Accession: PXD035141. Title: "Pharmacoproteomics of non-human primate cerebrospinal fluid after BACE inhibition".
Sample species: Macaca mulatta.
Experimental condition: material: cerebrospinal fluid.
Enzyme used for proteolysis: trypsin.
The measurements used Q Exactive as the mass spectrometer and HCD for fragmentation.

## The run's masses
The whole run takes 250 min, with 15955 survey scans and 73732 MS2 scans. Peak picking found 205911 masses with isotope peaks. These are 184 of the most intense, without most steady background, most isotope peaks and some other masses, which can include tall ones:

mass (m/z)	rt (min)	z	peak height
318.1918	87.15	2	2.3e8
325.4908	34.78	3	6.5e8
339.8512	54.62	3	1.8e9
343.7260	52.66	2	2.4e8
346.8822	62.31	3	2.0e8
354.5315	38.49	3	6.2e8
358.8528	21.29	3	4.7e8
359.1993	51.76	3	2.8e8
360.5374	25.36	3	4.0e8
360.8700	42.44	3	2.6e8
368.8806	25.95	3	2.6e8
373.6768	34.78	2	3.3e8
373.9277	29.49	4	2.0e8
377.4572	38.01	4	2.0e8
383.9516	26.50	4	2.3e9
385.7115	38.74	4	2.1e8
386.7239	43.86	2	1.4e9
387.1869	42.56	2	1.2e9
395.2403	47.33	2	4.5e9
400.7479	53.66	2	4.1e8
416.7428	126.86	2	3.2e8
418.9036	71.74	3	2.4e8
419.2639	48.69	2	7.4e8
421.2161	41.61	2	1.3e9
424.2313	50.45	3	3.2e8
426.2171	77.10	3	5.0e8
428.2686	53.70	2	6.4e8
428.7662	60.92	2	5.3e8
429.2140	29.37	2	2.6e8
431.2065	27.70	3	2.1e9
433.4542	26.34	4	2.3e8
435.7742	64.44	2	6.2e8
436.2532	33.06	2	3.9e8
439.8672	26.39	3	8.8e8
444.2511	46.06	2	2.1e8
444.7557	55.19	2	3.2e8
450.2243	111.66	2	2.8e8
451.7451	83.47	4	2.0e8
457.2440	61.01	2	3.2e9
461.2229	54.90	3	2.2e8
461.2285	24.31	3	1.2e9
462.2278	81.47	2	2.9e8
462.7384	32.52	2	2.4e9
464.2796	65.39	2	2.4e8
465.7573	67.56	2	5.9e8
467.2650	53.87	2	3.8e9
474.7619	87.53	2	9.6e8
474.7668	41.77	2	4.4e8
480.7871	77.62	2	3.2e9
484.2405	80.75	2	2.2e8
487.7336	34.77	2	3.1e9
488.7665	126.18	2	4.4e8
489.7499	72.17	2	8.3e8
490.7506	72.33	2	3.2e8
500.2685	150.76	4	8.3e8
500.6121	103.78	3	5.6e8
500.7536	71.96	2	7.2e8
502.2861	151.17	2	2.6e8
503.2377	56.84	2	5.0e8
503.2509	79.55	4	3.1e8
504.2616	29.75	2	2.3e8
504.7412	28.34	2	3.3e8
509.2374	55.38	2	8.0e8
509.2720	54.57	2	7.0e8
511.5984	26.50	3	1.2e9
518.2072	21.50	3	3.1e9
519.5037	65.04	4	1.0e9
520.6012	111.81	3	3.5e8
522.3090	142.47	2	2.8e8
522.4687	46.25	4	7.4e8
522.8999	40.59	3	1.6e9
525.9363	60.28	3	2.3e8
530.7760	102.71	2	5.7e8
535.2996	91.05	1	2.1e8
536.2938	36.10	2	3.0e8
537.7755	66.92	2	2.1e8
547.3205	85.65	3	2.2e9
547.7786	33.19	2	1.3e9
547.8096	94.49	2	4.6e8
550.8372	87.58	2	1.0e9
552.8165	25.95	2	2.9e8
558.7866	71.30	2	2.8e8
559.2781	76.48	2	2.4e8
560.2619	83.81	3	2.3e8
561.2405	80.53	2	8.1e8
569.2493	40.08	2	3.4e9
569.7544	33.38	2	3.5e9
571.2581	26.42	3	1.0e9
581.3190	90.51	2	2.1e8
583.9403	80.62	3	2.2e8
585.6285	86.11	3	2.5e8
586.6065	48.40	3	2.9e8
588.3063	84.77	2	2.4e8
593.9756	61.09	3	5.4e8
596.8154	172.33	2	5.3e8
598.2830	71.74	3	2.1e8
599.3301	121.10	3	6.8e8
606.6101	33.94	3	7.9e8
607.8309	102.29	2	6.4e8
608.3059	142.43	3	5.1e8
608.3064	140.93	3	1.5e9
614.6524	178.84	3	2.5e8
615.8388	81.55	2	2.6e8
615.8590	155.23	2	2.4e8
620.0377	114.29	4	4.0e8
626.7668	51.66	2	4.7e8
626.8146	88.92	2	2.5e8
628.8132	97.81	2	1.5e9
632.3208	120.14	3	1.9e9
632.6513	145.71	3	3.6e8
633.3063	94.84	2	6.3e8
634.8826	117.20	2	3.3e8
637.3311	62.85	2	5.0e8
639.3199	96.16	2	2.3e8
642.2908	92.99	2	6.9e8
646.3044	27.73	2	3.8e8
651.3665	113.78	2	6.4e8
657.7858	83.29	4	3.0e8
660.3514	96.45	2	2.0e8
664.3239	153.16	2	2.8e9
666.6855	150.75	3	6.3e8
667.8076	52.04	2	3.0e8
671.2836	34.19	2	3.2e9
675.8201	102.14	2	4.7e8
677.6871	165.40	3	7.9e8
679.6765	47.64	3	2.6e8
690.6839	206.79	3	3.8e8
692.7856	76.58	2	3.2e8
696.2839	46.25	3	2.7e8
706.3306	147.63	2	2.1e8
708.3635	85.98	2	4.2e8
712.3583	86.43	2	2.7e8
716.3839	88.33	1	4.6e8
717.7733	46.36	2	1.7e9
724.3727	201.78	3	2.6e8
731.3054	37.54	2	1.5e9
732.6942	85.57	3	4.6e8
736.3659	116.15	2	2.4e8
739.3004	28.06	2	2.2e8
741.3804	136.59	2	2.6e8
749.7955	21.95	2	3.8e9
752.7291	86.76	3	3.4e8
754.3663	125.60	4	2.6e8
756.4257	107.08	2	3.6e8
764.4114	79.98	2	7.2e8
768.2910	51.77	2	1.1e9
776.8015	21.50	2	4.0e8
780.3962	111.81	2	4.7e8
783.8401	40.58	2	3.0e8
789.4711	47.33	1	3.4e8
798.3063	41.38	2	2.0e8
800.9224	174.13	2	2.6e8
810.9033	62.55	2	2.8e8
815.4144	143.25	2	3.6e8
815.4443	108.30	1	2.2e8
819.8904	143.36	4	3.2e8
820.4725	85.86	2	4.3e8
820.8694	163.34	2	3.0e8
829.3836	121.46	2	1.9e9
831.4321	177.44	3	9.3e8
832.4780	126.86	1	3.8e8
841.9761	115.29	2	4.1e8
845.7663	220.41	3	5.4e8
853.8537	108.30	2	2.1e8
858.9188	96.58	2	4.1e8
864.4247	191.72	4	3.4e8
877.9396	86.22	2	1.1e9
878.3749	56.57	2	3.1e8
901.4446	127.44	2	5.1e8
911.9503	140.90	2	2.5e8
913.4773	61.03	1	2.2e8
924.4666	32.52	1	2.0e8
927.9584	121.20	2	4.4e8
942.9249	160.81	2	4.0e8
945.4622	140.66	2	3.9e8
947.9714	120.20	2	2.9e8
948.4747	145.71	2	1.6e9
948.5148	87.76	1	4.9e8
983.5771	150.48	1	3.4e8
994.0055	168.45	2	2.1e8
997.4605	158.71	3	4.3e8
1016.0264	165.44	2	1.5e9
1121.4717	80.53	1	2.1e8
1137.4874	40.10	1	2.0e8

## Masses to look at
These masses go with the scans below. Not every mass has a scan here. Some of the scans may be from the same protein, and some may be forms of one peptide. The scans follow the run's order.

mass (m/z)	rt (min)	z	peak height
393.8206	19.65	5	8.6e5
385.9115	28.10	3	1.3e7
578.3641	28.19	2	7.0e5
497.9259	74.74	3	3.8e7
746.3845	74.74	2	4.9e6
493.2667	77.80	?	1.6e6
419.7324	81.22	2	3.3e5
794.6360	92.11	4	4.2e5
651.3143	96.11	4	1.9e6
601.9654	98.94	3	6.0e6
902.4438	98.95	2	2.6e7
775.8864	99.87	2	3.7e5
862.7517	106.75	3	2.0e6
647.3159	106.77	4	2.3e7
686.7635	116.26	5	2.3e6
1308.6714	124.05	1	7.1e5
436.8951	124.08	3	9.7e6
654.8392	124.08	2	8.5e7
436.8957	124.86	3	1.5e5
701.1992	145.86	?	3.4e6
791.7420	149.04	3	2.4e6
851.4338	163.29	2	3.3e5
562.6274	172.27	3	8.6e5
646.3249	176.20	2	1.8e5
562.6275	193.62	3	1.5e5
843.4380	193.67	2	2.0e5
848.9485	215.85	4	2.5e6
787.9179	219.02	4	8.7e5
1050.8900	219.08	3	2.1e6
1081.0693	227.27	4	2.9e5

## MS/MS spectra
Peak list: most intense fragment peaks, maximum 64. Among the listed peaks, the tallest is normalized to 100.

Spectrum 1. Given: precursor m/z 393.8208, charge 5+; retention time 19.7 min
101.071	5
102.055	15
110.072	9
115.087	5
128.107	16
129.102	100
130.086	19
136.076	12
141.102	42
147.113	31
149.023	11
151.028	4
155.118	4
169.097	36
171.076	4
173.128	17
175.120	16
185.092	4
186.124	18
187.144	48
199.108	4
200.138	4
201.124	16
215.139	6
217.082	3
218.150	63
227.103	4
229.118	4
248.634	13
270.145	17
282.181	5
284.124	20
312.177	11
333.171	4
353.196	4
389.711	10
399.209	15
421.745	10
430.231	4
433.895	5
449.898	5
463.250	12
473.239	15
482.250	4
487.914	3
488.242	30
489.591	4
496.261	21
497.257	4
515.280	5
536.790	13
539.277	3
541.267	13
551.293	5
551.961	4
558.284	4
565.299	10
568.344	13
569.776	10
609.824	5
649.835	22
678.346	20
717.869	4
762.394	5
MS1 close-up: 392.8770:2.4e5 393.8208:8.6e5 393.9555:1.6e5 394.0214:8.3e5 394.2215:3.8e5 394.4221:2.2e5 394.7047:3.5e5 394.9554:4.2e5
Ranking:
#1 VTIKPAPE(+57.02)TEKRPQDAK (prob. 20%)
#2 VTIKPAPETEK(+57.02)RPQDAK (prob. 20%)
#3 VTIKPAPETE(+57.02)KRPQDAK (prob. 15%)
#4 VTIK(+57.02)PAPETEKRPQDAK (prob. 15%)
Protein: Complement C3 (C3, H9EXI6), if the peptide is right
Assigned peaks, assuming the first:
101.071	5	imm. Q
102.055	15	imm. E
110.072	9	?
115.087	5	?
128.107	16	?
129.102	100	y1-H2O
130.086	19	y1-NH3
136.076	12	?
141.102	42	?
147.113	31	y1
149.023	11	?
151.028	4	?
155.118	4	?
169.097	36	?
171.076	4	?
173.128	17	a2
175.120	16	?
185.092	4	?
186.124	18	?
187.144	48	?
199.108	4	?
200.138	4	y2-H2O
201.124	16	b2
215.139	6	?
217.082	3	?
218.150	63	y2
227.103	4	?
229.118	4	?
248.634	13	?
270.145	17	?
282.181	5	?
284.124	20	?
312.177	11	?
333.171	4	y3
353.196	4	?
389.711	10	?
399.209	15	?
421.745	10	y7^2+
430.231	4	?
433.895	5	?
449.898	5	?
463.250	12	?
473.239	15	?
482.250	4	?
487.914	3	?
488.242	30	?
489.591	4	?
496.261	21	?
497.257	4	?
515.280	5	?
536.790	13	y9^2+
539.277	3	?
541.267	13	y5-NH3
551.293	5	y14^3+
551.961	4	?
558.284	4	y5
565.299	10	?
568.344	13	?
569.776	10	?
609.824	5	?
649.835	22	?
678.346	20	y11^2+
717.869	4	?
762.394	5	y13^2+

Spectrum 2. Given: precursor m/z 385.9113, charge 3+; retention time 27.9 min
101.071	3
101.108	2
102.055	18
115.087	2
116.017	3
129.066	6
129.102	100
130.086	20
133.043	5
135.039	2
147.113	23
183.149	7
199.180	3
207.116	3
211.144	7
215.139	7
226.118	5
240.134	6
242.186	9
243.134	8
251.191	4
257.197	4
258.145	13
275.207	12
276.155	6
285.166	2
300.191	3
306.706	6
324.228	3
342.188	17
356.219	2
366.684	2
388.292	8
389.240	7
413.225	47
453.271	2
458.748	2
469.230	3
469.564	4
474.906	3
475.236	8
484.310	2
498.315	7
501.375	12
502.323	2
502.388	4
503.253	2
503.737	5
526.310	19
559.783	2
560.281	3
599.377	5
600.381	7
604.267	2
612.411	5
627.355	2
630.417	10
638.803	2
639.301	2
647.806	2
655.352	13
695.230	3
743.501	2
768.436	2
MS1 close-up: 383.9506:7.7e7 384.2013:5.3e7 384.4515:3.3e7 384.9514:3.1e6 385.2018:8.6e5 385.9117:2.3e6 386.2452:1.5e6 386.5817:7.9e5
Ranking:
#1 RQGALELIKK (prob. 99%)
Protein: Complement C3 (C3, H9EXI6)
Assigned peaks:
101.071	3	imm. Q
101.108	2	imm. K
102.055	18	imm. E
115.087	2	?
116.017	3	?
129.066	6	?
129.102	100	y1-H2O
130.086	20	y1-NH3
133.043	5	?
135.039	2	?
147.113	23	y1
183.149	7	?
199.180	3	?
207.116	3	b4^2+
211.144	7	?
215.139	7	?
226.118	5	?
240.134	6	?
242.186	9	?
243.134	8	?
251.191	4	y4^2+
257.197	4	y2-H2O
258.145	13	?
275.207	12	y2
276.155	6	?
285.166	2	b2
300.191	3	?
306.706	6	y5-H2O^2+
324.228	3	?
342.188	17	b3
356.219	2	int LEL
366.684	2	?
388.292	8	y3
389.240	7	?
413.225	47	b4
453.271	2	?
458.748	2	?
469.230	3	?
469.564	4	?
474.906	3	?
475.236	8	?
484.310	2	int ELIK
498.315	7	a5
501.375	12	y4
502.323	2	?
502.388	4	?
503.253	2	?
503.737	5	?
526.310	19	b5
559.783	2	?
560.281	3	?
599.377	5	?
600.381	7	?
604.267	2	?
612.411	5	y5-H2O
627.355	2	a6
630.417	10	y5
638.803	2	?
639.301	2	?
647.806	2	?
655.352	13	b6
695.230	3	?
743.501	2	y6
768.436	2	b7

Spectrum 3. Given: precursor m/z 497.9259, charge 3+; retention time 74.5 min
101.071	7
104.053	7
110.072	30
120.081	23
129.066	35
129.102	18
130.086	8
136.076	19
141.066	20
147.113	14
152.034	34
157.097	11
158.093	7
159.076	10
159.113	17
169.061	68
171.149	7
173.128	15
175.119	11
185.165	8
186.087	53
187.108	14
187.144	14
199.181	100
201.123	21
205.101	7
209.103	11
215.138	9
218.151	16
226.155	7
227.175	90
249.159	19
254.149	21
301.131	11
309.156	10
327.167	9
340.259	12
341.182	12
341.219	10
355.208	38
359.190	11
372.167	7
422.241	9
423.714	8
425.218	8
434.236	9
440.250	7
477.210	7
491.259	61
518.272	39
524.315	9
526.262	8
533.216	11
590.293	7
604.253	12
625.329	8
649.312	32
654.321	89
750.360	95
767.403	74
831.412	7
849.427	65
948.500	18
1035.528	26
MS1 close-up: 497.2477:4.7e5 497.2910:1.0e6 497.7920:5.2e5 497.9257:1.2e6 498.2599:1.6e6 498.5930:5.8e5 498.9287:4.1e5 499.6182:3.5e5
Ranking:
#1 GQGTLSVVTMYHAK (prob. 99%)
Protein: Complement C3 (C3, H9EXI6)
Assigned peaks:
101.071	7	imm. Q
104.053	7	imm. M
110.072	30	imm. H
120.081	23	?
129.066	35	?
129.102	18	y1-H2O
130.086	8	y1-NH3
136.076	19	imm. Y
141.066	20	?
147.113	14	y1
152.034	34	?
157.097	11	?
158.093	7	a2
159.076	10	?
159.113	17	?
169.061	68	b2-NH3
171.149	7	?
173.128	15	?
175.119	11	?
185.165	8	?
186.087	53	b2
187.108	14	?
187.144	14	?
199.181	100	?
201.123	21	y2-NH3
205.101	7	?
209.103	11	?
215.138	9	?
218.151	16	y2
226.155	7	?
227.175	90	?
249.159	19	?
254.149	21	?
301.131	11	?
309.156	10	?
327.167	9	?
340.259	12	?
341.182	12	?
341.219	10	?
355.208	38	y3
359.190	11	int GTLS
372.167	7	int YHA
422.241	9	?
423.714	8	?
425.218	8	y7^2+
434.236	9	?
440.250	7	?
477.210	7	?
491.259	61	?
518.272	39	y4
524.315	9	?
526.262	8	b6-H2O
533.216	11	int TMYH
590.293	7	?
604.253	12	?
625.329	8	y11^2+
649.312	32	y5
654.321	89	?
750.360	95	y6
767.403	74	?
831.412	7	y7-H2O
849.427	65	y7
948.500	18	y8
1035.528	26	y9

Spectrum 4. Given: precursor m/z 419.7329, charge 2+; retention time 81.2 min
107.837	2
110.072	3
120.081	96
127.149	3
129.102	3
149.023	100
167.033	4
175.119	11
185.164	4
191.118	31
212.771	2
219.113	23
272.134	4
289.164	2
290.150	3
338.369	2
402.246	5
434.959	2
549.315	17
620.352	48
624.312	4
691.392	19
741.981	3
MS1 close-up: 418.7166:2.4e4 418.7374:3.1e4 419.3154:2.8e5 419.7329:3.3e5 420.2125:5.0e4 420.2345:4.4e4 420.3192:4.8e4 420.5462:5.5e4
Ranking:
#1 FAAFLNR (prob. 99%)
Protein: Complement C3 (C3, H9EXI6)
Assigned peaks:
107.837	2	?
110.072	3	?
120.081	96	imm. F
127.149	3	?
129.102	3	?
149.023	100	?
167.033	4	?
175.119	11	y1
185.164	4	?
191.118	31	a2
212.771	2	?
219.113	23	b2
272.134	4	?
289.164	2	y2
290.150	3	b3
338.369	2	?
402.246	5	y3
434.959	2	?
549.315	17	y4
620.352	48	y5
624.312	4	?
691.392	19	y6
741.981	3	?

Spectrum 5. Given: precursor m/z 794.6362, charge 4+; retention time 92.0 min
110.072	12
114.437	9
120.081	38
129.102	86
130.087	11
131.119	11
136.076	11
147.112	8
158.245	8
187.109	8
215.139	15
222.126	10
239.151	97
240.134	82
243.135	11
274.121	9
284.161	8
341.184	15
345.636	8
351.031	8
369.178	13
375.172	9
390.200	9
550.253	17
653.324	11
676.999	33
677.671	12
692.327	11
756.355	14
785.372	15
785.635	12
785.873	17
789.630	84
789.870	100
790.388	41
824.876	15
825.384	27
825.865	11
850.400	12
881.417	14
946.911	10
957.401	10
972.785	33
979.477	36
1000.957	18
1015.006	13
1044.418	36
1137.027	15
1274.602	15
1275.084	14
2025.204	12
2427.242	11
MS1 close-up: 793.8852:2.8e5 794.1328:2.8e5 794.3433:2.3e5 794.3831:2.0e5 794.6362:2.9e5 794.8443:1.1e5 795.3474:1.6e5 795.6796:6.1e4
Ranking:
#1 QKPDGVFQEDAPVIHQEMTGGFRNTNEK isolated at M+3 (prob. 90%)
Protein: Complement C3 (C3, H9EXI6)
Assigned peaks:
110.072	12	imm. H
114.437	9	?
120.081	38	imm. F
129.102	86	y1-H2O
130.087	11	y1-NH3
131.119	11	?
136.076	11	?
147.112	8	y1
158.245	8	?
187.109	8	?
215.139	15	?
222.126	10	?
239.151	97	b2-H2O
240.134	82	b2-NH3
243.135	11	?
274.121	9	?
284.161	8	?
341.184	15	int KPD
345.636	8	?
351.031	8	?
369.178	13	int PDGV
375.172	9	?
390.200	9	y3
550.253	17	y14^3+
653.324	11	y17^3+
676.999	33	y18^3+
677.671	12	?
692.327	11	y12^2+
756.355	14	y13^2+
785.372	15	?
785.635	12	?
785.873	17	?
789.630	84	p-NH3^4+
789.870	100	?
790.388	41	?
824.876	15	y14^2+
825.384	27	y14^2+ 13C
825.865	11	?
850.400	12	?
881.417	14	y15^2+
946.911	10	?
957.401	10	?
972.785	33	y26^3+
979.477	36	y17^2+
1000.957	18	?
1015.006	13	y18^2+
1044.418	36	?
1137.027	15	y20^2+
1274.602	15	y22^2+
1275.084	14	?
2025.204	12	?
2427.242	11	?

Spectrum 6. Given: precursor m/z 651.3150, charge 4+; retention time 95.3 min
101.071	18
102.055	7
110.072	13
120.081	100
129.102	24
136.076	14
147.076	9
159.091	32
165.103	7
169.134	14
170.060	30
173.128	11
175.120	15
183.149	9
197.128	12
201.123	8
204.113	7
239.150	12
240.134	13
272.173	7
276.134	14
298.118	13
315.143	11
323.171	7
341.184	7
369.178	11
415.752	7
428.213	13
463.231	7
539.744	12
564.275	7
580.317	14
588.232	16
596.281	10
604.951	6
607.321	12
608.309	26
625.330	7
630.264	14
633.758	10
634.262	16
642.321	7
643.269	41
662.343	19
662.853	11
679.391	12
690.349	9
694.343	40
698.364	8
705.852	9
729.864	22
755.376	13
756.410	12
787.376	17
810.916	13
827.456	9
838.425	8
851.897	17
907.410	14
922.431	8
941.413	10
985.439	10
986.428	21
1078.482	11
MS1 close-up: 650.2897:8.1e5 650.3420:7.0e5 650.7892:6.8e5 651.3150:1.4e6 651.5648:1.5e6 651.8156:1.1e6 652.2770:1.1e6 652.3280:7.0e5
Ranking:
#1 QKPDGVFQEDAPVIHQEM(+15.99)TGGFR (prob. 90%)
Protein: Complement C3 (C3, H9EXI6)
Assigned peaks:
101.071	18	a1
102.055	7	imm. E
110.072	13	imm. H
120.081	100	b2-H2O^2+
129.102	24	?
136.076	14	?
147.076	9	?
159.091	32	?
165.103	7	?
169.134	14	int PV-CO
170.060	30	?
173.128	11	?
175.120	15	y1
183.149	9	?
197.128	12	int PV
201.123	8	?
204.113	7	?
239.150	12	b2-H2O
240.134	13	b2-NH3
272.173	7	?
276.134	14	int FQ
298.118	13	?
315.143	11	?
323.171	7	?
341.184	7	int KPD
369.178	11	int PDGV
415.752	7	?
428.213	13	?
463.231	7	y12^3+
539.744	12	y9^2+
564.275	7	?
580.317	14	?
588.232	16	?
596.281	10	y10^2+
604.951	6	?
607.321	12	b6-H2O
608.309	26	b6-NH3
625.330	7	b6
630.264	14	?
633.758	10	?
634.262	16	?
642.321	7	?
643.269	41	?
662.343	19	y12-CH4SO^2+
662.853	11	?
679.391	12	?
690.349	9	?
694.343	40	y12^2+
698.364	8	?
705.852	9	?
729.864	22	y13^2+
755.376	13	b7-NH3
756.410	12	?
787.376	17	y14^2+
810.916	13	?
827.456	9	?
838.425	8	?
851.897	17	y15^2+
907.410	14	y16-NH3^2+
922.431	8	?
941.413	10	y8
985.439	10	?
986.428	21	?
1078.482	11	y9

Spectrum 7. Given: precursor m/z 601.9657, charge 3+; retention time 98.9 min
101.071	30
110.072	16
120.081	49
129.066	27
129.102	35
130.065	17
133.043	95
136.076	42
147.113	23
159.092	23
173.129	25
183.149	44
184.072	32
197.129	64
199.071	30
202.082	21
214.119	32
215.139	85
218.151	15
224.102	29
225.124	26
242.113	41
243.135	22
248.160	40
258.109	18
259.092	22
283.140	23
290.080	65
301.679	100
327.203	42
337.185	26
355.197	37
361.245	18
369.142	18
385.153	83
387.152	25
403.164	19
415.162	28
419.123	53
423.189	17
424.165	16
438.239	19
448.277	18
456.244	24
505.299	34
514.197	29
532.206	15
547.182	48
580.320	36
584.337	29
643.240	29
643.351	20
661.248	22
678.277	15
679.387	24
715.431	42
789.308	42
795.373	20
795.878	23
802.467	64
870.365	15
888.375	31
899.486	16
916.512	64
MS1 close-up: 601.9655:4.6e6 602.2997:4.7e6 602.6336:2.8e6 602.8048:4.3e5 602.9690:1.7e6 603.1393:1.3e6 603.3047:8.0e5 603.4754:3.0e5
Ranking:
#1 EIC(+57.02)EEQVNSLPGSITK (prob. 99%)
Protein: Complement C3 (C3, H9EXI6)
Assigned peaks:
101.071	30	imm. Q
110.072	16	?
120.081	49	?
129.066	27	?
129.102	35	y1-H2O
130.065	17	?
133.043	95	imm. C(cam)
136.076	42	?
147.113	23	y1
159.092	23	?
173.129	25	?
183.149	44	?
184.072	32	int NS-H2O
197.129	64	?
199.071	30	?
202.082	21	int NS
214.119	32	int VN
215.139	85	a2
218.151	15	?
224.102	29	int PGS-H2O
225.124	26	b2-H2O
242.113	41	int PGS
243.135	22	b2
248.160	40	y2
258.109	18	int EQ
259.092	22	int EE
283.140	23	?
290.080	65	int C(+57.02)E
301.679	100	y6^2+
327.203	42	?
337.185	26	?
355.197	37	int SLPG
361.245	18	y3
369.142	18	int EEQ-H2O
385.153	83	b3-H2O
387.152	25	int EEQ
403.164	19	b3
415.162	28	?
419.123	53	int C(+57.02)EE
423.189	17	?
424.165	16	?
438.239	19	?
448.277	18	y4
456.244	24	int PGSIT
505.299	34	y5
514.197	29	b4-H2O
532.206	15	b4
547.182	48	int C(+57.02)EEQ
580.320	36	?
584.337	29	y6-H2O
643.240	29	b5-H2O
643.351	20	?
661.248	22	b5
678.277	15	?
679.387	24	?
715.431	42	y7
789.308	42	b6
795.373	20	?
795.878	23	?
802.467	64	y8
870.365	15	b7-H2O
888.375	31	b7
899.486	16	y9-NH3
916.512	64	y9

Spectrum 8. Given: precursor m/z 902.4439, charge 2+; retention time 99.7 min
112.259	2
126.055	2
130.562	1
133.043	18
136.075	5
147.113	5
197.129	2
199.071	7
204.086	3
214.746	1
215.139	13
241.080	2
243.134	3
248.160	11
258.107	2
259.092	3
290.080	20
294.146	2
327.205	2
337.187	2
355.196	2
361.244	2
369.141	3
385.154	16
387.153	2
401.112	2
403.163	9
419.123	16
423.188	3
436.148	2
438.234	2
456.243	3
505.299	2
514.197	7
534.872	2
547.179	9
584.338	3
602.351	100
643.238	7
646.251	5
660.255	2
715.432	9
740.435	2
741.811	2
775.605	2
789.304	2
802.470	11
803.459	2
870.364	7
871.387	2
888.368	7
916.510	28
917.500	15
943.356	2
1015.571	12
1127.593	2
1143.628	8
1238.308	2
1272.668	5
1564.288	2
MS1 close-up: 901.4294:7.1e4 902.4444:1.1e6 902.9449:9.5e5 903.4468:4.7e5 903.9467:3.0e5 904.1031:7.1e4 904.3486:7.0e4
The same neutral mass as scan 7, at another charge. The peaks in common include that scan's b7, y1, y2, y3, y5, y7, y8 and y9.
Ranking:
#1 EIC(+57.02)EEQVNSLPGSITK (prob. 99%)
Protein: Complement C3 (C3, H9EXI6)
Assigned peaks:
112.259	2	?
126.055	2	?
130.562	1	?
133.043	18	imm. C(cam)
136.075	5	?
147.113	5	y1
197.129	2	?
199.071	7	?
204.086	3	?
214.746	1	?
215.139	13	a2
241.080	2	int EE-H2O
243.134	3	b2
248.160	11	y2
258.107	2	int EQ
259.092	3	int EE
290.080	20	int C(+57.02)E
294.146	2	?
327.205	2	?
337.187	2	?
355.196	2	int SLPG
361.244	2	y3
369.141	3	int EEQ-H2O
385.154	16	b3-H2O
387.153	2	int EEQ
401.112	2	int C(+57.02)EE-H2O
403.163	9	b3
419.123	16	int C(+57.02)EE
423.188	3	?
436.148	2	?
438.234	2	?
456.243	3	int PGSIT
505.299	2	y5
514.197	7	b4-H2O
534.872	2	?
547.179	9	int C(+57.02)EEQ
584.338	3	y6-H2O
602.351	100	y6
643.238	7	b5-H2O
646.251	5	?
660.255	2	?
715.432	9	y7
740.435	2	?
741.811	2	?
775.605	2	?
789.304	2	b6
802.470	11	y8
803.459	2	?
870.364	7	b7-H2O
871.387	2	?
888.368	7	b7
916.510	28	y9
917.500	15	?
943.356	2	?
1015.571	12	y10
1127.593	2	?
1143.628	8	y11
1238.308	2	?
1272.668	5	y12
1564.288	2	?

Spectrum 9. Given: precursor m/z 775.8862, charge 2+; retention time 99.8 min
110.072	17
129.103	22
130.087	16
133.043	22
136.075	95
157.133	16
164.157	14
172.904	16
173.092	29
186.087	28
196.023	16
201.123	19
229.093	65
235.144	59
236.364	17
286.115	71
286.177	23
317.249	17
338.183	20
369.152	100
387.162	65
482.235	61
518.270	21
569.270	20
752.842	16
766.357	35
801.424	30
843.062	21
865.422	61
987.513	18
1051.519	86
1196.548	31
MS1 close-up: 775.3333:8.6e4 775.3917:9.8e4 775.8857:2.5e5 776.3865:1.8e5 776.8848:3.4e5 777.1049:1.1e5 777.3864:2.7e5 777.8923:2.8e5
Ranking:
#1 (+43.01)-GQGTLSVVTM(+15.99)YHAK (prob. 90%)
Protein: Complement C3 (C3, H9EXI6)
Assigned peaks:
110.072	17	imm. H
129.103	22	y1-H2O
130.087	16	y1-NH3
133.043	22	?
136.075	95	imm. Y
157.133	16	?
164.157	14	?
172.904	16	?
173.092	29	?
186.087	28	int QG
196.023	16	?
201.123	19	y2-NH3
229.093	65	b2
235.144	59	?
236.364	17	?
286.115	71	b3
286.177	23	int SVV
317.249	17	?
338.183	20	y3-NH3
369.152	100	b4-H2O
387.162	65	b4
482.235	61	b5-H2O
518.270	21	y4
569.270	20	b6-H2O
752.842	16	?
766.357	35	y6
801.424	30	y7-CH4SO
843.062	21	?
865.422	61	y7
987.513	18	?
1051.519	86	y9
1196.548	31	b11

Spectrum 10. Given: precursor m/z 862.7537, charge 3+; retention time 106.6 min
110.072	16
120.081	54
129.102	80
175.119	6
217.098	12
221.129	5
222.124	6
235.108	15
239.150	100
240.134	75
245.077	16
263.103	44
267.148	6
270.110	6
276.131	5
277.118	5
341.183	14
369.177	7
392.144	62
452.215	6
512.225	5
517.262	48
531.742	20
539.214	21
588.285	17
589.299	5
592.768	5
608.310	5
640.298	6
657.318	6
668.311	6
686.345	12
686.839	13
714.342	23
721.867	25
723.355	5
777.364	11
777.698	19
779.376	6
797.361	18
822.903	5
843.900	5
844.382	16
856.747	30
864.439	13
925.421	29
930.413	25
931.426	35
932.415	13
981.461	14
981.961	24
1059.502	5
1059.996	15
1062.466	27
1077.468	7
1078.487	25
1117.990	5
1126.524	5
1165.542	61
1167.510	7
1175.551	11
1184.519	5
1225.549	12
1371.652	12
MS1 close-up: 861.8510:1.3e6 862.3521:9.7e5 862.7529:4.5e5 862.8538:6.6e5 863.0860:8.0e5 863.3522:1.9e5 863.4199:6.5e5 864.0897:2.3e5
Against scan 6, the neutral mass is about 15.99 Da lighter. Recurring here: scan 6's y1. Moved by the same mass, divided by the ion's charge: that scan's y8 to 925.421, y9^2+ to 531.742, y10^2+ to 588.285, y12^2+ to 686.345, y13^2+ to 721.867.
Ranking:
#1 QKPDGVFQEDAPVIHQEMTGGFR (prob. 99%)
Protein: Complement C3 (C3, H9EXI6)
Assigned peaks:
110.072	16	imm. H
120.081	54	b2-H2O^2+
129.102	80	?
175.119	6	y1
217.098	12	?
221.129	5	?
222.124	6	?
235.108	15	?
239.150	100	b2-H2O
240.134	75	b2-NH3
245.077	16	int ED
263.103	44	?
267.148	6	?
270.110	6	int PDG
276.131	5	?
277.118	5	?
341.183	14	int KPD
369.177	7	int PDGV
392.144	62	?
452.215	6	b4-NH3
512.225	5	?
517.262	48	?
531.742	20	y9^2+
539.214	21	?
588.285	17	y10^2+
589.299	5	?
592.768	5	?
608.310	5	b6-NH3
640.298	6	?
657.318	6	?
668.311	6	y6
686.345	12	y12^2+
686.839	13	?
714.342	23	?
721.867	25	y13^2+
723.355	5	?
777.364	11	y21^3+
777.698	19	y21^3+ 13C
779.376	6	y14^2+
797.361	18	y7
822.903	5	b15-NH3^2+
843.900	5	y15^2+
844.382	16	?
856.747	30	p-H2O^3+
864.439	13	?
925.421	29	y8
930.413	25	?
931.426	35	?
932.415	13	?
981.461	14	y17^2+
981.961	24	y17^2+ 13C
1059.502	5	y19^2+
1059.996	15	?
1062.466	27	y9
1077.468	7	?
1078.487	25	?
1117.990	5	?
1126.524	5	b10-H2O
1165.542	61	y21^2+
1167.510	7	?
1175.551	11	y10
1184.519	5	?
1225.549	12	?
1371.652	12	?

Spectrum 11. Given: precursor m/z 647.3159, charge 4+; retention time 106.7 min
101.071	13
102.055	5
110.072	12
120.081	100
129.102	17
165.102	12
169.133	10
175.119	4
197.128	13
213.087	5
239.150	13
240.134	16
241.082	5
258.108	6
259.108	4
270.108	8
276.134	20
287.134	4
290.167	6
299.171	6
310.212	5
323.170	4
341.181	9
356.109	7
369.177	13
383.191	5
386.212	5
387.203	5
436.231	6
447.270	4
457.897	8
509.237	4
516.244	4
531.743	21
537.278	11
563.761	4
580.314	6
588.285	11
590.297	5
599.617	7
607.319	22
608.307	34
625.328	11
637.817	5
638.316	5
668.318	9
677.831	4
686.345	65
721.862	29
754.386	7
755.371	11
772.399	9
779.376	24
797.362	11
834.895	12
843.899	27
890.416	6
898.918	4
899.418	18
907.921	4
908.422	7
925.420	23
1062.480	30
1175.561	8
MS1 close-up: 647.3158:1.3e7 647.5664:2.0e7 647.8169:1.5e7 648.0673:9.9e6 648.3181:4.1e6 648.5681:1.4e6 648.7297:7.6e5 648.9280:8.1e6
The same neutral mass as scan 10, at another charge and at about the same time. Recurring here: scan 10's y9, y9^2+, y10, y10^2+, y12^2+, y13^2+, y14^2+ and y15^2+.
Ranking:
#1 QKPDGVFQEDAPVIHQEMTGGFR (prob. 99%)
Protein: Complement C3 (C3, H9EXI6)
Assigned peaks:
101.071	13	a1
102.055	5	imm. E
110.072	12	imm. H
120.081	100	b2-H2O^2+
129.102	17	?
165.102	12	?
169.133	10	int PV-CO
175.119	4	y1
197.128	13	int PV
213.087	5	int PD
239.150	13	b2-H2O
240.134	16	b2-NH3
241.082	5	?
258.108	6	int QE
259.108	4	?
270.108	8	int PDG
276.134	20	int FQ
287.134	4	?
290.167	6	?
299.171	6	?
310.212	5	int PVI
323.170	4	?
341.181	9	int KPD
356.109	7	?
369.177	13	int PDGV
383.191	5	int DAPV
386.212	5	?
387.203	5	?
436.231	6	y4
447.270	4	int PVIH
457.897	8	y12^3+
509.237	4	b5-NH3
516.244	4	int PDGVF
531.743	21	y9^2+
537.278	11	y5
563.761	4	b10-H2O^2+
580.314	6	?
588.285	11	y10^2+
590.297	5	?
599.617	7	?
607.319	22	b6-H2O
608.307	34	b6-NH3
625.328	11	b6
637.817	5	y11^2+
638.316	5	y11^2+ 13C
668.318	9	y6
677.831	4	y12-NH3^2+
686.345	65	y12^2+
721.862	29	y13^2+
754.386	7	b7-H2O
755.371	11	b7-NH3
772.399	9	b7
779.376	24	y14^2+
797.362	11	y7
834.895	12	y15-H2O^2+
843.899	27	y15^2+
890.416	6	?
898.918	4	y16-H2O^2+
899.418	18	y16-NH3^2+
907.921	4	y16^2+
908.422	7	y16^2+ 13C
925.420	23	y8
1062.480	30	y9
1175.561	8	y10

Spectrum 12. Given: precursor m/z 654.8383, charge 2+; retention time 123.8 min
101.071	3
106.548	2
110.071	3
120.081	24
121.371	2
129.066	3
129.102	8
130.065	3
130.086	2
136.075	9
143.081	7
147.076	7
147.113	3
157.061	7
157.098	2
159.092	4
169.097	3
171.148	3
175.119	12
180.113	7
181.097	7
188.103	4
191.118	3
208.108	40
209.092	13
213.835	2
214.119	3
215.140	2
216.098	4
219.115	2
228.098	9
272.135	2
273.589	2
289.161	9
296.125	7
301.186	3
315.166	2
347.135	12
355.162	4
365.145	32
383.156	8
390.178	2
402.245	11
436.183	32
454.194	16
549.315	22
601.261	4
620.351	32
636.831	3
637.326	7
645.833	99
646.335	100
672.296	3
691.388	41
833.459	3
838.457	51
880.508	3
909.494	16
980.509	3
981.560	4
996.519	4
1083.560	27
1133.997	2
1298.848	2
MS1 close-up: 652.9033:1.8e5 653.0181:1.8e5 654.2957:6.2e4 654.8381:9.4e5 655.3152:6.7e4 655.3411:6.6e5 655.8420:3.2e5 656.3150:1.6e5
Against scan 4, this peptide measures about 470.21 Da heavier. Shared peaks include that scan's y1, y2, y3, y4, y5 and y6.
Ranking:
#1 QPSSAFAAFLNR (prob. 99%)
Protein: Complement C3 (C3, H9EXI6)
Assigned peaks:
101.071	3	a1
106.548	2	?
110.071	3	?
120.081	24	imm. F
121.371	2	?
129.066	3	?
129.102	8	?
130.065	3	?
130.086	2	?
136.075	9	?
143.081	7	int AA
147.076	7	?
147.113	3	?
157.061	7	?
157.098	2	?
159.092	4	?
169.097	3	?
171.148	3	?
175.119	12	y1
180.113	7	?
181.097	7	?
188.103	4	?
191.118	3	?
208.108	40	b2-H2O
209.092	13	b2-NH3
213.835	2	?
214.119	3	?
215.140	2	?
216.098	4	?
219.115	2	?
228.098	9	?
272.135	2	y2-NH3
273.589	2	?
289.161	9	y2
296.125	7	b3-NH3
301.186	3	?
315.166	2	?
347.135	12	?
355.162	4	?
365.145	32	?
383.156	8	b4-NH3
390.178	2	?
402.245	11	y3
436.183	32	?
454.194	16	b5-NH3
549.315	22	y4
601.261	4	b6-NH3
620.351	32	y5
636.831	3	?
637.326	7	?
645.833	99	p-H2O^2+
646.335	100	p-H2O^2+ 13C
672.296	3	b7-NH3
691.388	41	y6
833.459	3	?
838.457	51	y7
880.508	3	?
909.494	16	y8
980.509	3	?
981.560	4	?
996.519	4	y9
1083.560	27	y10
1133.997	2	?
1298.848	2	?

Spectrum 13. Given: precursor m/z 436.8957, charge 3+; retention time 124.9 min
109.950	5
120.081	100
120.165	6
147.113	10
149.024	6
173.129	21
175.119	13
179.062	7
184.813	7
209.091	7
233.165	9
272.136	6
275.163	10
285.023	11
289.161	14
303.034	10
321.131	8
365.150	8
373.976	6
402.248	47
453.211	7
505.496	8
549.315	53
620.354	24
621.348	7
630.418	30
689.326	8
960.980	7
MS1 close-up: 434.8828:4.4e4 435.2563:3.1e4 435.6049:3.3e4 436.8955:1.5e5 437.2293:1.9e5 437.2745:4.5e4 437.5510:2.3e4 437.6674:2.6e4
Same neutral mass as scan 12, in a different charge state. Recurring here: scan 12's y1, y2, y3, y4 and y5.
Ranking:
#1 QPSSAFAAFLNR (prob. 90%)
Protein: Complement C3 (C3, H9EXI6)
Assigned peaks:
109.950	5	?
120.081	100	imm. F
120.165	6	?
147.113	10	?
149.024	6	?
173.129	21	?
175.119	13	y1
179.062	7	?
184.813	7	?
209.091	7	b2-NH3
233.165	9	?
272.136	6	y2-NH3
275.163	10	y4^2+
285.023	11	?
289.161	14	y2
303.034	10	?
321.131	8	?
365.150	8	?
373.976	6	?
402.248	47	y3
453.211	7	b5-H2O
505.496	8	?
549.315	53	y4
620.354	24	y5
621.348	7	?
630.418	30	?
689.326	8	b7
960.980	7	?

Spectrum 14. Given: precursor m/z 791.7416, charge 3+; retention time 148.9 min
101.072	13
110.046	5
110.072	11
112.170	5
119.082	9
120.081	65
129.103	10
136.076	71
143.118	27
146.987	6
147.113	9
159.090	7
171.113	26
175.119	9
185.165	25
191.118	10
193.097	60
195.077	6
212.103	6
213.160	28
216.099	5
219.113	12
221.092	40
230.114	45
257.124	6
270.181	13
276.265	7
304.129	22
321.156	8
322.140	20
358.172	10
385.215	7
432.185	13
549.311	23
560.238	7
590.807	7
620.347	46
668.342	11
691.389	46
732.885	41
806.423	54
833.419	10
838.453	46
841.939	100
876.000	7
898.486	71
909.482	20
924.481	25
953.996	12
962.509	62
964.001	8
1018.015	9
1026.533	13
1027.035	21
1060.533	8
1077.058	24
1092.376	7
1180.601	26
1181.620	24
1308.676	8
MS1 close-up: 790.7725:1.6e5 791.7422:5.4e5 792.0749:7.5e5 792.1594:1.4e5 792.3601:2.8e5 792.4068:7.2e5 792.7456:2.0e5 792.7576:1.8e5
Against scan 13, this peptide measures about 1064.54 Da heavier. The peaks in common include scan 13's y1, y4 and y5.
Ranking:
#1 GYTQQLAFRQPSSAFAAFLNR (prob. 99%)
Protein: Complement C3 (C3, H9EXI6)
Assigned peaks:
101.072	13	imm. Q
110.046	5	?
110.072	11	?
112.170	5	?
119.082	9	?
120.081	65	imm. F
129.103	10	?
136.076	71	imm. Y
143.118	27	?
146.987	6	?
147.113	9	?
159.090	7	?
171.113	26	?
175.119	9	y1
185.165	25	?
191.118	10	int AF-CO
193.097	60	a2
195.077	6	?
212.103	6	int TQ-H2O
213.160	28	?
216.099	5	?
219.113	12	int AF
221.092	40	b2
230.114	45	int TQ
257.124	6	int QQ
270.181	13	?
276.265	7	?
304.129	22	b3-H2O
321.156	8	?
322.140	20	b3
358.172	10	int TQQ
385.215	7	y3-NH3
432.185	13	b4-H2O
549.311	23	y4
560.238	7	b5-H2O
590.807	7	y11^2+
620.347	46	y5
668.342	11	?
691.389	46	y6
732.885	41	y13^2+
806.423	54	y14^2+
833.419	10	b15-NH3^2+
838.453	46	y7
841.939	100	y15^2+
876.000	7	?
898.486	71	y16^2+
909.482	20	y8
924.481	25	?
953.996	12	y17-NH3^2+
962.509	62	y17^2+
964.001	8	?
1018.015	9	y18-NH3^2+
1026.533	13	y18^2+
1027.035	21	y18^2+ 13C
1060.533	8	?
1077.058	24	y19^2+
1092.376	7	?
1180.601	26	y11
1181.620	24	?
1308.676	8	y12

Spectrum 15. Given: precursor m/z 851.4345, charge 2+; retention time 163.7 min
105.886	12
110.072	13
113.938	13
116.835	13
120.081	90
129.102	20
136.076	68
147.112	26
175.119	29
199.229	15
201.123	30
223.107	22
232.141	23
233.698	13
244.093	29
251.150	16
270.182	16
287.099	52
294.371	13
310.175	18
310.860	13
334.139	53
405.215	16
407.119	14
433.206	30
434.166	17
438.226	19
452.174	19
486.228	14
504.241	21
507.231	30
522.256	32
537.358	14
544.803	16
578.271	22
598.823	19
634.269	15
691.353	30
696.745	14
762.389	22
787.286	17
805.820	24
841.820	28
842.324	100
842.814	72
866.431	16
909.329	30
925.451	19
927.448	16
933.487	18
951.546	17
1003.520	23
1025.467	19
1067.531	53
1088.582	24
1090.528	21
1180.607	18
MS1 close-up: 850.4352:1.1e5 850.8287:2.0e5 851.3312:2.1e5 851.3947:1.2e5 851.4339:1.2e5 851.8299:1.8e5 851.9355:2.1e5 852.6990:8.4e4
Ranking:
#1 SYTVAIAAYALAQM(+15.99)GR (prob. 99%)
Protein: Complement C3 (C3, H9EXI6)
Assigned peaks:
105.886	12	?
110.072	13	?
113.938	13	?
116.835	13	?
120.081	90	?
129.102	20	?
136.076	68	imm. Y
147.112	26	?
175.119	29	y1
199.229	15	?
201.123	30	?
223.107	22	a2
232.141	23	y2
233.698	13	?
244.093	29	?
251.150	16	?
270.182	16	?
287.099	52	?
294.371	13	?
310.175	18	?
310.860	13	?
334.139	53	b3-H2O
405.215	16	?
407.119	14	?
433.206	30	b4-H2O
434.166	17	?
438.226	19	?
452.174	19	?
486.228	14	?
504.241	21	b5-H2O
507.231	30	y4
522.256	32	b5
537.358	14	?
544.803	16	?
578.271	22	y5
598.823	19	?
634.269	15	?
691.353	30	y6
696.745	14	?
762.389	22	y7
787.286	17	?
805.820	24	?
841.820	28	?
842.324	100	?
842.814	72	?
866.431	16	?
909.329	30	?
925.451	19	y8
927.448	16	?
933.487	18	?
951.546	17	?
1003.520	23	?
1025.467	19	?
1067.531	53	y10
1088.582	24	?
1090.528	21	?
1180.607	18	y11

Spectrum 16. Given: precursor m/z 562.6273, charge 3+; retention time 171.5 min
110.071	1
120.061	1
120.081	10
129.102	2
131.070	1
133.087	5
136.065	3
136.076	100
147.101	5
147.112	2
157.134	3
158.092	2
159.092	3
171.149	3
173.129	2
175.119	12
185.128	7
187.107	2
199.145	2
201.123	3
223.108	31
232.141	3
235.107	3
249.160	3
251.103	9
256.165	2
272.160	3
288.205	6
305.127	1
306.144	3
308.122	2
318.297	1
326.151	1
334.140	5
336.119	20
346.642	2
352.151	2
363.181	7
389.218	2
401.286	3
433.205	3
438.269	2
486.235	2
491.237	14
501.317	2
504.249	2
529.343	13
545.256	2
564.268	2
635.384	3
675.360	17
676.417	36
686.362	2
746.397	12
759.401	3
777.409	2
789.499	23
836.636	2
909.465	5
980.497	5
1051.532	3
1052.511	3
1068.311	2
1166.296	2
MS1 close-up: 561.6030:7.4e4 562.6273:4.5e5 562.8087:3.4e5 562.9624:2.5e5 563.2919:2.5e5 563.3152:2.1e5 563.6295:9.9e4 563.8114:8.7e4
Compared with scan 15, the neutral mass is about 15.99 Da lighter. The peaks in common include that scan's y1 and y2. Moved by the same mass: scan 15's y4 to 491.237, y6 to 675.360, y7 to 746.397, y8 to 909.465, y10 to 1051.532.
Ranking:
#1 SYTVAIAAYALAQMGR (prob. 99%)
Protein: Complement C3 (C3, H9EXI6)
Assigned peaks:
110.071	1	?
120.061	1	?
120.081	10	?
129.102	2	?
131.070	1	?
133.087	5	?
136.065	3	?
136.076	100	imm. Y
147.101	5	?
147.112	2	?
157.134	3	int AI-CO
158.092	2	y1-NH3
159.092	3	?
171.149	3	?
173.129	2	int TV-CO
175.119	12	y1
185.128	7	int AI
187.107	2	?
199.145	2	?
201.123	3	int TV
223.108	31	a2
232.141	3	y2
235.107	3	int AY
249.160	3	?
251.103	9	b2
256.165	2	int AIA
272.160	3	int TVA
288.205	6	?
305.127	1	?
306.144	3	int AAY
308.122	2	?
318.297	1	?
326.151	1	?
334.140	5	b3-H2O
336.119	20	?
346.642	2	?
352.151	2	b3
363.181	7	y3
389.218	2	?
401.286	3	?
433.205	3	b4-H2O
438.269	2	?
486.235	2	?
491.237	14	y4
501.317	2	?
504.249	2	b5-H2O
529.343	13	?
545.256	2	y5-NH3
564.268	2	?
635.384	3	?
675.360	17	y6
676.417	36	?
686.362	2	?
746.397	12	y7
759.401	3	b8-H2O
777.409	2	b8
789.499	23	?
836.636	2	?
909.465	5	y8
980.497	5	y9
1051.532	3	y10
1052.511	3	?
1068.311	2	?
1166.296	2	?

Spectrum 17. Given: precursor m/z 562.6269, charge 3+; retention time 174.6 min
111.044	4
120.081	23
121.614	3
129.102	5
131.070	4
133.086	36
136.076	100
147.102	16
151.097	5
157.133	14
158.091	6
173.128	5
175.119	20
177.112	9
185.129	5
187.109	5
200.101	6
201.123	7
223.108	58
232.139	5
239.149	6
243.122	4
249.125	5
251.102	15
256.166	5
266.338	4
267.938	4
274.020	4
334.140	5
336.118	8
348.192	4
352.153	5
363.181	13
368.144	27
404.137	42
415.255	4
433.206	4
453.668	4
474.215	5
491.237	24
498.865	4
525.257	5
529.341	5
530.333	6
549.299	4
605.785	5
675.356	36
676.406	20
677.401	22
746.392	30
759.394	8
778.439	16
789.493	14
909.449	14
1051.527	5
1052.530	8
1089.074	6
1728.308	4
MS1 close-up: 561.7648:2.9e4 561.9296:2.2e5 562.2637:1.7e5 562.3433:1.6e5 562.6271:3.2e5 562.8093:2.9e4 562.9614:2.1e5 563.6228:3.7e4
The same precursor as scan 16, but 3 min later. Recurring here: scan 16's y1, y2, y3, y4, y6, y7, y8 and y10.
Ranking:
#1 SYTVAIAAYALAQMGR (prob. 99%)
Protein: Complement C3 (C3, H9EXI6)
Assigned peaks:
111.044	4	?
120.081	23	?
121.614	3	?
129.102	5	?
131.070	4	?
133.086	36	?
136.076	100	imm. Y
147.102	16	?
151.097	5	?
157.133	14	int AI-CO
158.091	6	y1-NH3
173.128	5	int TV-CO
175.119	20	y1
177.112	9	?
185.129	5	int AI
187.109	5	?
200.101	6	int AQ
201.123	7	int TV
223.108	58	a2
232.139	5	y2
239.149	6	?
243.122	4	?
249.125	5	?
251.102	15	b2
256.166	5	int AIA
266.338	4	?
267.938	4	?
274.020	4	?
334.140	5	b3-H2O
336.118	8	?
348.192	4	int YAL
352.153	5	b3
363.181	13	y3
368.144	27	?
404.137	42	?
415.255	4	?
433.206	4	b4-H2O
453.668	4	?
474.215	5	y4-NH3
491.237	24	y4
498.865	4	?
525.257	5	?
529.341	5	?
530.333	6	?
549.299	4	?
605.785	5	?
675.356	36	y6
676.406	20	?
677.401	22	?
746.392	30	y7
759.394	8	b8-H2O
778.439	16	?
789.493	14	?
909.449	14	y8
1051.527	5	y10
1052.530	8	?
1089.074	6	?
1728.308	4	?

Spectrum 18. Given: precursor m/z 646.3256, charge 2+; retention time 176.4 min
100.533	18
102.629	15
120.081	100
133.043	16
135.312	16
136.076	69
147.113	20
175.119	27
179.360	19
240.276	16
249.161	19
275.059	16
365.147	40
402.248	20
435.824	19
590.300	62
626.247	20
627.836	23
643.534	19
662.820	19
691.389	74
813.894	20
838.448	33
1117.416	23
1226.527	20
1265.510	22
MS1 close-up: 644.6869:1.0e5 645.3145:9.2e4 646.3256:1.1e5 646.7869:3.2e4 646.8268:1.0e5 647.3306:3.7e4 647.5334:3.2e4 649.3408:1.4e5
Compared with scan 12, this peptide measures about 17.03 Da lighter. The peaks in common include that scan's y1, y3, y6 and y7.
Ranking:
#1 (-17.03)-QPSSAFAAFLNR (prob. 90%)
Protein: Complement C3 (C3, H9EXI6)
Assigned peaks:
100.533	18	?
102.629	15	?
120.081	100	imm. F
133.043	16	?
135.312	16	?
136.076	69	?
147.113	20	?
175.119	27	y1
179.360	19	?
240.276	16	?
249.161	19	?
275.059	16	?
365.147	40	b4-H2O
402.248	20	y3
435.824	19	?
590.300	62	?
626.247	20	?
627.836	23	?
643.534	19	?
662.820	19	?
691.389	74	y6
813.894	20	?
838.448	33	y7
1117.416	23	?
1226.527	20	?
1265.510	22	?

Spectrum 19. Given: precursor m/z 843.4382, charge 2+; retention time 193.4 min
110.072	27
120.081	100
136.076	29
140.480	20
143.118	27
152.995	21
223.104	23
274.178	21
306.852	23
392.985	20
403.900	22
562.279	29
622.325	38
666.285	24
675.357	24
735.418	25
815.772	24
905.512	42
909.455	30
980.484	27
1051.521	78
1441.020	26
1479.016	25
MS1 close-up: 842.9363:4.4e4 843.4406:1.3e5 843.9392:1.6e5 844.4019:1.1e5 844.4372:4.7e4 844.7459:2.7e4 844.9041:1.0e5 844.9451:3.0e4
The same neutral mass as scan 16, in a different charge state, but 22 min later. Shared peaks include scan 16's y6, y8, y9 and y10.
Ranking:
#1 SYTVAIAAYALAQMGR (prob. 90%)
Protein: Complement C3 (C3, H9EXI6)
Assigned peaks:
110.072	27	?
120.081	100	?
136.076	29	imm. Y
140.480	20	?
143.118	27	?
152.995	21	?
223.104	23	a2
274.178	21	?
306.852	23	?
392.985	20	?
403.900	22	?
562.279	29	y5
622.325	38	?
666.285	24	?
675.357	24	y6
735.418	25	?
815.772	24	?
905.512	42	?
909.455	30	y8
980.484	27	y9
1051.521	78	y10
1441.020	26	?
1479.016	25	?

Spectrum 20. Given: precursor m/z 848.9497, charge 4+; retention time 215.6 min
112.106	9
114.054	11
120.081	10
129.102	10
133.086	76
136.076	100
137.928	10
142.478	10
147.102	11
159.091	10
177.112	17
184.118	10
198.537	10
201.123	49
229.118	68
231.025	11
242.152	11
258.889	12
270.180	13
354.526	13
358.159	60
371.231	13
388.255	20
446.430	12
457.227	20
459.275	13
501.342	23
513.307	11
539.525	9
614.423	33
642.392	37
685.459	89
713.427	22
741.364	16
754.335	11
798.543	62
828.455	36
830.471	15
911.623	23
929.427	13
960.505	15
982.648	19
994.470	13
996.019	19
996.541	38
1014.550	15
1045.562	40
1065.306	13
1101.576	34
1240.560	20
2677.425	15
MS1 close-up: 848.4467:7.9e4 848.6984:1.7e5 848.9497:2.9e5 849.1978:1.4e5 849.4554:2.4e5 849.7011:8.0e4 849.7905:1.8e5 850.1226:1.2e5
Ranking:
#1 DKNRWEEPGQQLYNVEATSYALLALLQLK isolated at M+2 (prob. 80%)
#2 DKNRWEEPGQQLYN(+0.98)VEATSYALLALLQLK isolated at M+1 (prob. 10%)
Protein: Complement C3 (C3, H9EXI6)
Assigned peaks, assuming the first:
112.106	9	?
114.054	11	b2-NH3^2+
120.081	10	?
129.102	10	y1-H2O
133.086	76	?
136.076	100	imm. Y
137.928	10	?
142.478	10	?
147.102	11	?
159.091	10	imm. W
177.112	17	?
184.118	10	?
198.537	10	?
201.123	49	?
229.118	68	?
231.025	11	?
242.152	11	?
258.889	12	?
270.180	13	?
354.526	13	?
358.159	60	?
371.231	13	y3-NH3
388.255	20	y3
446.430	12	?
457.227	20	int NRW
459.275	13	?
501.342	23	y4
513.307	11	?
539.525	9	?
614.423	33	y5
642.392	37	?
685.459	89	y6
713.427	22	?
741.364	16	b12^2+
754.335	11	?
798.543	62	y7
828.455	36	?
830.471	15	?
911.623	23	y8
929.427	13	?
960.505	15	?
982.648	19	y9
994.470	13	?
996.019	19	?
996.541	38	?
1014.550	15	?
1045.562	40	?
1065.306	13	?
1101.576	34	?
1240.560	20	b10
2677.425	15	?

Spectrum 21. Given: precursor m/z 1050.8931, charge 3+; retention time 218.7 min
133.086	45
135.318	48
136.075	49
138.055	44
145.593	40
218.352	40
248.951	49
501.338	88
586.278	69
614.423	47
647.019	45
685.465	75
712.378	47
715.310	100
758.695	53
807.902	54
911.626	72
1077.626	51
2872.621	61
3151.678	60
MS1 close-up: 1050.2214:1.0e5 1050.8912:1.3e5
Ranking:
#1 NRWEEPGQQLYNVEATSYALLALLQLK isolated at M+3 (prob. 85%)
Protein: Complement C3 (C3, H9EXI6)
Assigned peaks:
133.086	45	?
135.318	48	?
136.075	49	imm. Y
138.055	44	?
145.593	40	?
218.352	40	?
248.951	49	?
501.338	88	y4
586.278	69	b4
614.423	47	y5
647.019	45	?
685.465	75	y6
712.378	47	?
715.310	100	b5
758.695	53	?
807.902	54	b13^2+
911.626	72	y8
1077.626	51	?
2872.621	61	?
3151.678	60	?

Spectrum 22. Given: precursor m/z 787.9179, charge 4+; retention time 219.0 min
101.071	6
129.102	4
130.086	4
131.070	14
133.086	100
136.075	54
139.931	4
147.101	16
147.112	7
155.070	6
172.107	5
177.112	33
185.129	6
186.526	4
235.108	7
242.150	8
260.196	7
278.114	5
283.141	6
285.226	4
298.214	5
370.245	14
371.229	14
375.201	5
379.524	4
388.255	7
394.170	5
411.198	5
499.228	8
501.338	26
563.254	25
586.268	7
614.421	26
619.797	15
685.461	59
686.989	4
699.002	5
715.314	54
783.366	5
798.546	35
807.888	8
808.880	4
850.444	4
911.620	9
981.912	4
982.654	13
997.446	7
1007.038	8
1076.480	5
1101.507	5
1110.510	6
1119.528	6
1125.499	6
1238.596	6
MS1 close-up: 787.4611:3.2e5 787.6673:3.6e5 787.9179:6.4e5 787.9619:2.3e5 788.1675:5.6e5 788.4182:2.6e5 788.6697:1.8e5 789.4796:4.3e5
Ranking:
#1 NRWEEPGQQLYNVEATSYALLALLQLK isolated at M+1 (prob. 98%)
Protein: Complement C3 (C3, H9EXI6)
Assigned peaks:
101.071	6	imm. Q
129.102	4	y1-H2O
130.086	4	y1-NH3
131.070	14	?
133.086	100	?
136.075	54	imm. Y
139.931	4	?
147.101	16	?
147.112	7	y1
155.070	6	?
172.107	5	?
177.112	33	?
185.129	6	int AL
186.526	4	?
235.108	7	int YA
242.150	8	int QL
260.196	7	y2
278.114	5	int YN
283.141	6	int PGQ
285.226	4	?
298.214	5	int ALL
370.245	14	y3-H2O
371.229	14	y3-NH3
375.201	5	?
379.524	4	?
388.255	7	y3
394.170	5	?
411.198	5	int PGQQ
499.228	8	b8^2+
501.338	26	y4
563.254	25	b9^2+
586.268	7	b4
614.421	26	y5
619.797	15	b10^2+
685.461	59	y6
686.989	4	?
699.002	5	?
715.314	54	b5
783.366	5	?
798.546	35	y7
807.888	8	b13^2+
808.880	4	?
850.444	4	?
911.620	9	y8
981.912	4	?
982.654	13	y9
997.446	7	b8
1007.038	8	?
1076.480	5	?
1101.507	5	?
1110.510	6	b19-NH3^2+
1119.528	6	?
1125.499	6	b9
1238.596	6	b10

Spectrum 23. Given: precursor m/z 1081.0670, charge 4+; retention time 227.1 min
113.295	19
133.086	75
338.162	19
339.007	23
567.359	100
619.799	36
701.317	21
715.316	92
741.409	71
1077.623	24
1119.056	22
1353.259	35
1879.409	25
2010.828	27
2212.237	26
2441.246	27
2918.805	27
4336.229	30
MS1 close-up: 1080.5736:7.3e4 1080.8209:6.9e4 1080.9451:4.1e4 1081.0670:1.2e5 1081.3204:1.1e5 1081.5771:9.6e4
Ranking:
#1 NRWEEPGQQLYNVEATSYALLALLQLKDFDFVPPVVR isolated at M+2 (prob. 45%)
#2 NRWEEPGQQLYN(+0.98)VEATSYALLALLQLKDFDFVPPVVR isolated at M+1 (prob. 15%)
Protein: Complement C3 (C3, H9EXI6), if the peptide is right
Assigned peaks, assuming the first:
113.295	19	?
133.086	75	?
338.162	19	?
339.007	23	?
567.359	100	y5
619.799	36	b10^2+
701.317	21	?
715.316	92	b5
741.409	71	?
1077.623	24	y19^2+
1119.056	22	?
1353.259	35	y24^2+
1879.409	25	?
2010.828	27	?
2212.237	26	?
2441.246	27	?
2918.805	27	?
4336.229	30	?

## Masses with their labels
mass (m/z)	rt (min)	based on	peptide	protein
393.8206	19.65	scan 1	VTIKPAPE(+57.02)TEKRPQDAK (only a guess)	Complement C3 (H9EXI6), if the peptide is right
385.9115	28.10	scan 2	RQGALELIKK	Complement C3 (H9EXI6)
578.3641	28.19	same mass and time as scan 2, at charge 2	RQGALELIKK	Complement C3 (H9EXI6)
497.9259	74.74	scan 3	GQGTLSVVTMYHAK	Complement C3 (H9EXI6)
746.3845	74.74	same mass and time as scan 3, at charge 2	GQGTLSVVTMYHAK	Complement C3 (H9EXI6)
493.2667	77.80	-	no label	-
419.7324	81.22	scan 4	FAAFLNR	Complement C3 (H9EXI6)
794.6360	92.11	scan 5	QKPDGVFQEDAPVIHQEMTGGFRNTNEK isolated at M+3	Complement C3 (H9EXI6)
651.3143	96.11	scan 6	QKPDGVFQEDAPVIHQEM(+15.99)TGGFR	Complement C3 (H9EXI6)
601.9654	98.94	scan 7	EIC(+57.02)EEQVNSLPGSITK	Complement C3 (H9EXI6)
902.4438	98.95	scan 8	EIC(+57.02)EEQVNSLPGSITK	Complement C3 (H9EXI6)
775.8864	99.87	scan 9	(+43.01)-GQGTLSVVTM(+15.99)YHAK	Complement C3 (H9EXI6)
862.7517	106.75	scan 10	QKPDGVFQEDAPVIHQEMTGGFR	Complement C3 (H9EXI6)
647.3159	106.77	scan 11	QKPDGVFQEDAPVIHQEMTGGFR	Complement C3 (H9EXI6)
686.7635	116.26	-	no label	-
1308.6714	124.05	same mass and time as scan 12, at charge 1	QPSSAFAAFLNR	Complement C3 (H9EXI6)
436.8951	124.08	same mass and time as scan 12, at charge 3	QPSSAFAAFLNR	Complement C3 (H9EXI6)
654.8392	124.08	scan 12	QPSSAFAAFLNR	Complement C3 (H9EXI6)
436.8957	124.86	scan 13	QPSSAFAAFLNR	Complement C3 (H9EXI6)
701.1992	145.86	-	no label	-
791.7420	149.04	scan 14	GYTQQLAFRQPSSAFAAFLNR	Complement C3 (H9EXI6)
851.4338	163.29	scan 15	SYTVAIAAYALAQM(+15.99)GR	Complement C3 (H9EXI6)
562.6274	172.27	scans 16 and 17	SYTVAIAAYALAQMGR	Complement C3 (H9EXI6)
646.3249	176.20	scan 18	(-17.03)-QPSSAFAAFLNR	Complement C3 (H9EXI6)
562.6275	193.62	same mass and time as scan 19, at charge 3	SYTVAIAAYALAQMGR	Complement C3 (H9EXI6)
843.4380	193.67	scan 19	SYTVAIAAYALAQMGR	Complement C3 (H9EXI6)
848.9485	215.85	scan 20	DKNRWEEPGQQLYNVEATSYALLALLQLK isolated at M+2 (uncertain)	Complement C3 (H9EXI6)
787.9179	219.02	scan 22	NRWEEPGQQLYNVEATSYALLALLQLK isolated at M+1	Complement C3 (H9EXI6)
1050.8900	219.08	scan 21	NRWEEPGQQLYNVEATSYALLALLQLK isolated at M+3	Complement C3 (H9EXI6)
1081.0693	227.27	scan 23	NRWEEPGQQLYNVEATSYALLALLQLKDFDFVPPVVR isolated at M+2 (only a guess)	Complement C3 (H9EXI6), if the peptide is right

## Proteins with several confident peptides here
- Scans 2, 3, 4, 5, 6, 7, 8, 9, 10, 11, 12, 13, 14, 15, 16, 17, 18, 19, 20, 21 and 22: 11 peptides of Complement C3 (C3, H9EXI6). These scans cover residues 1042-1072, 1112-1139, 1156-1171, 1186-1201, 1216-1244 and 1338-1351 of its 1663 residues. Scans 1 and 23 may belong here too.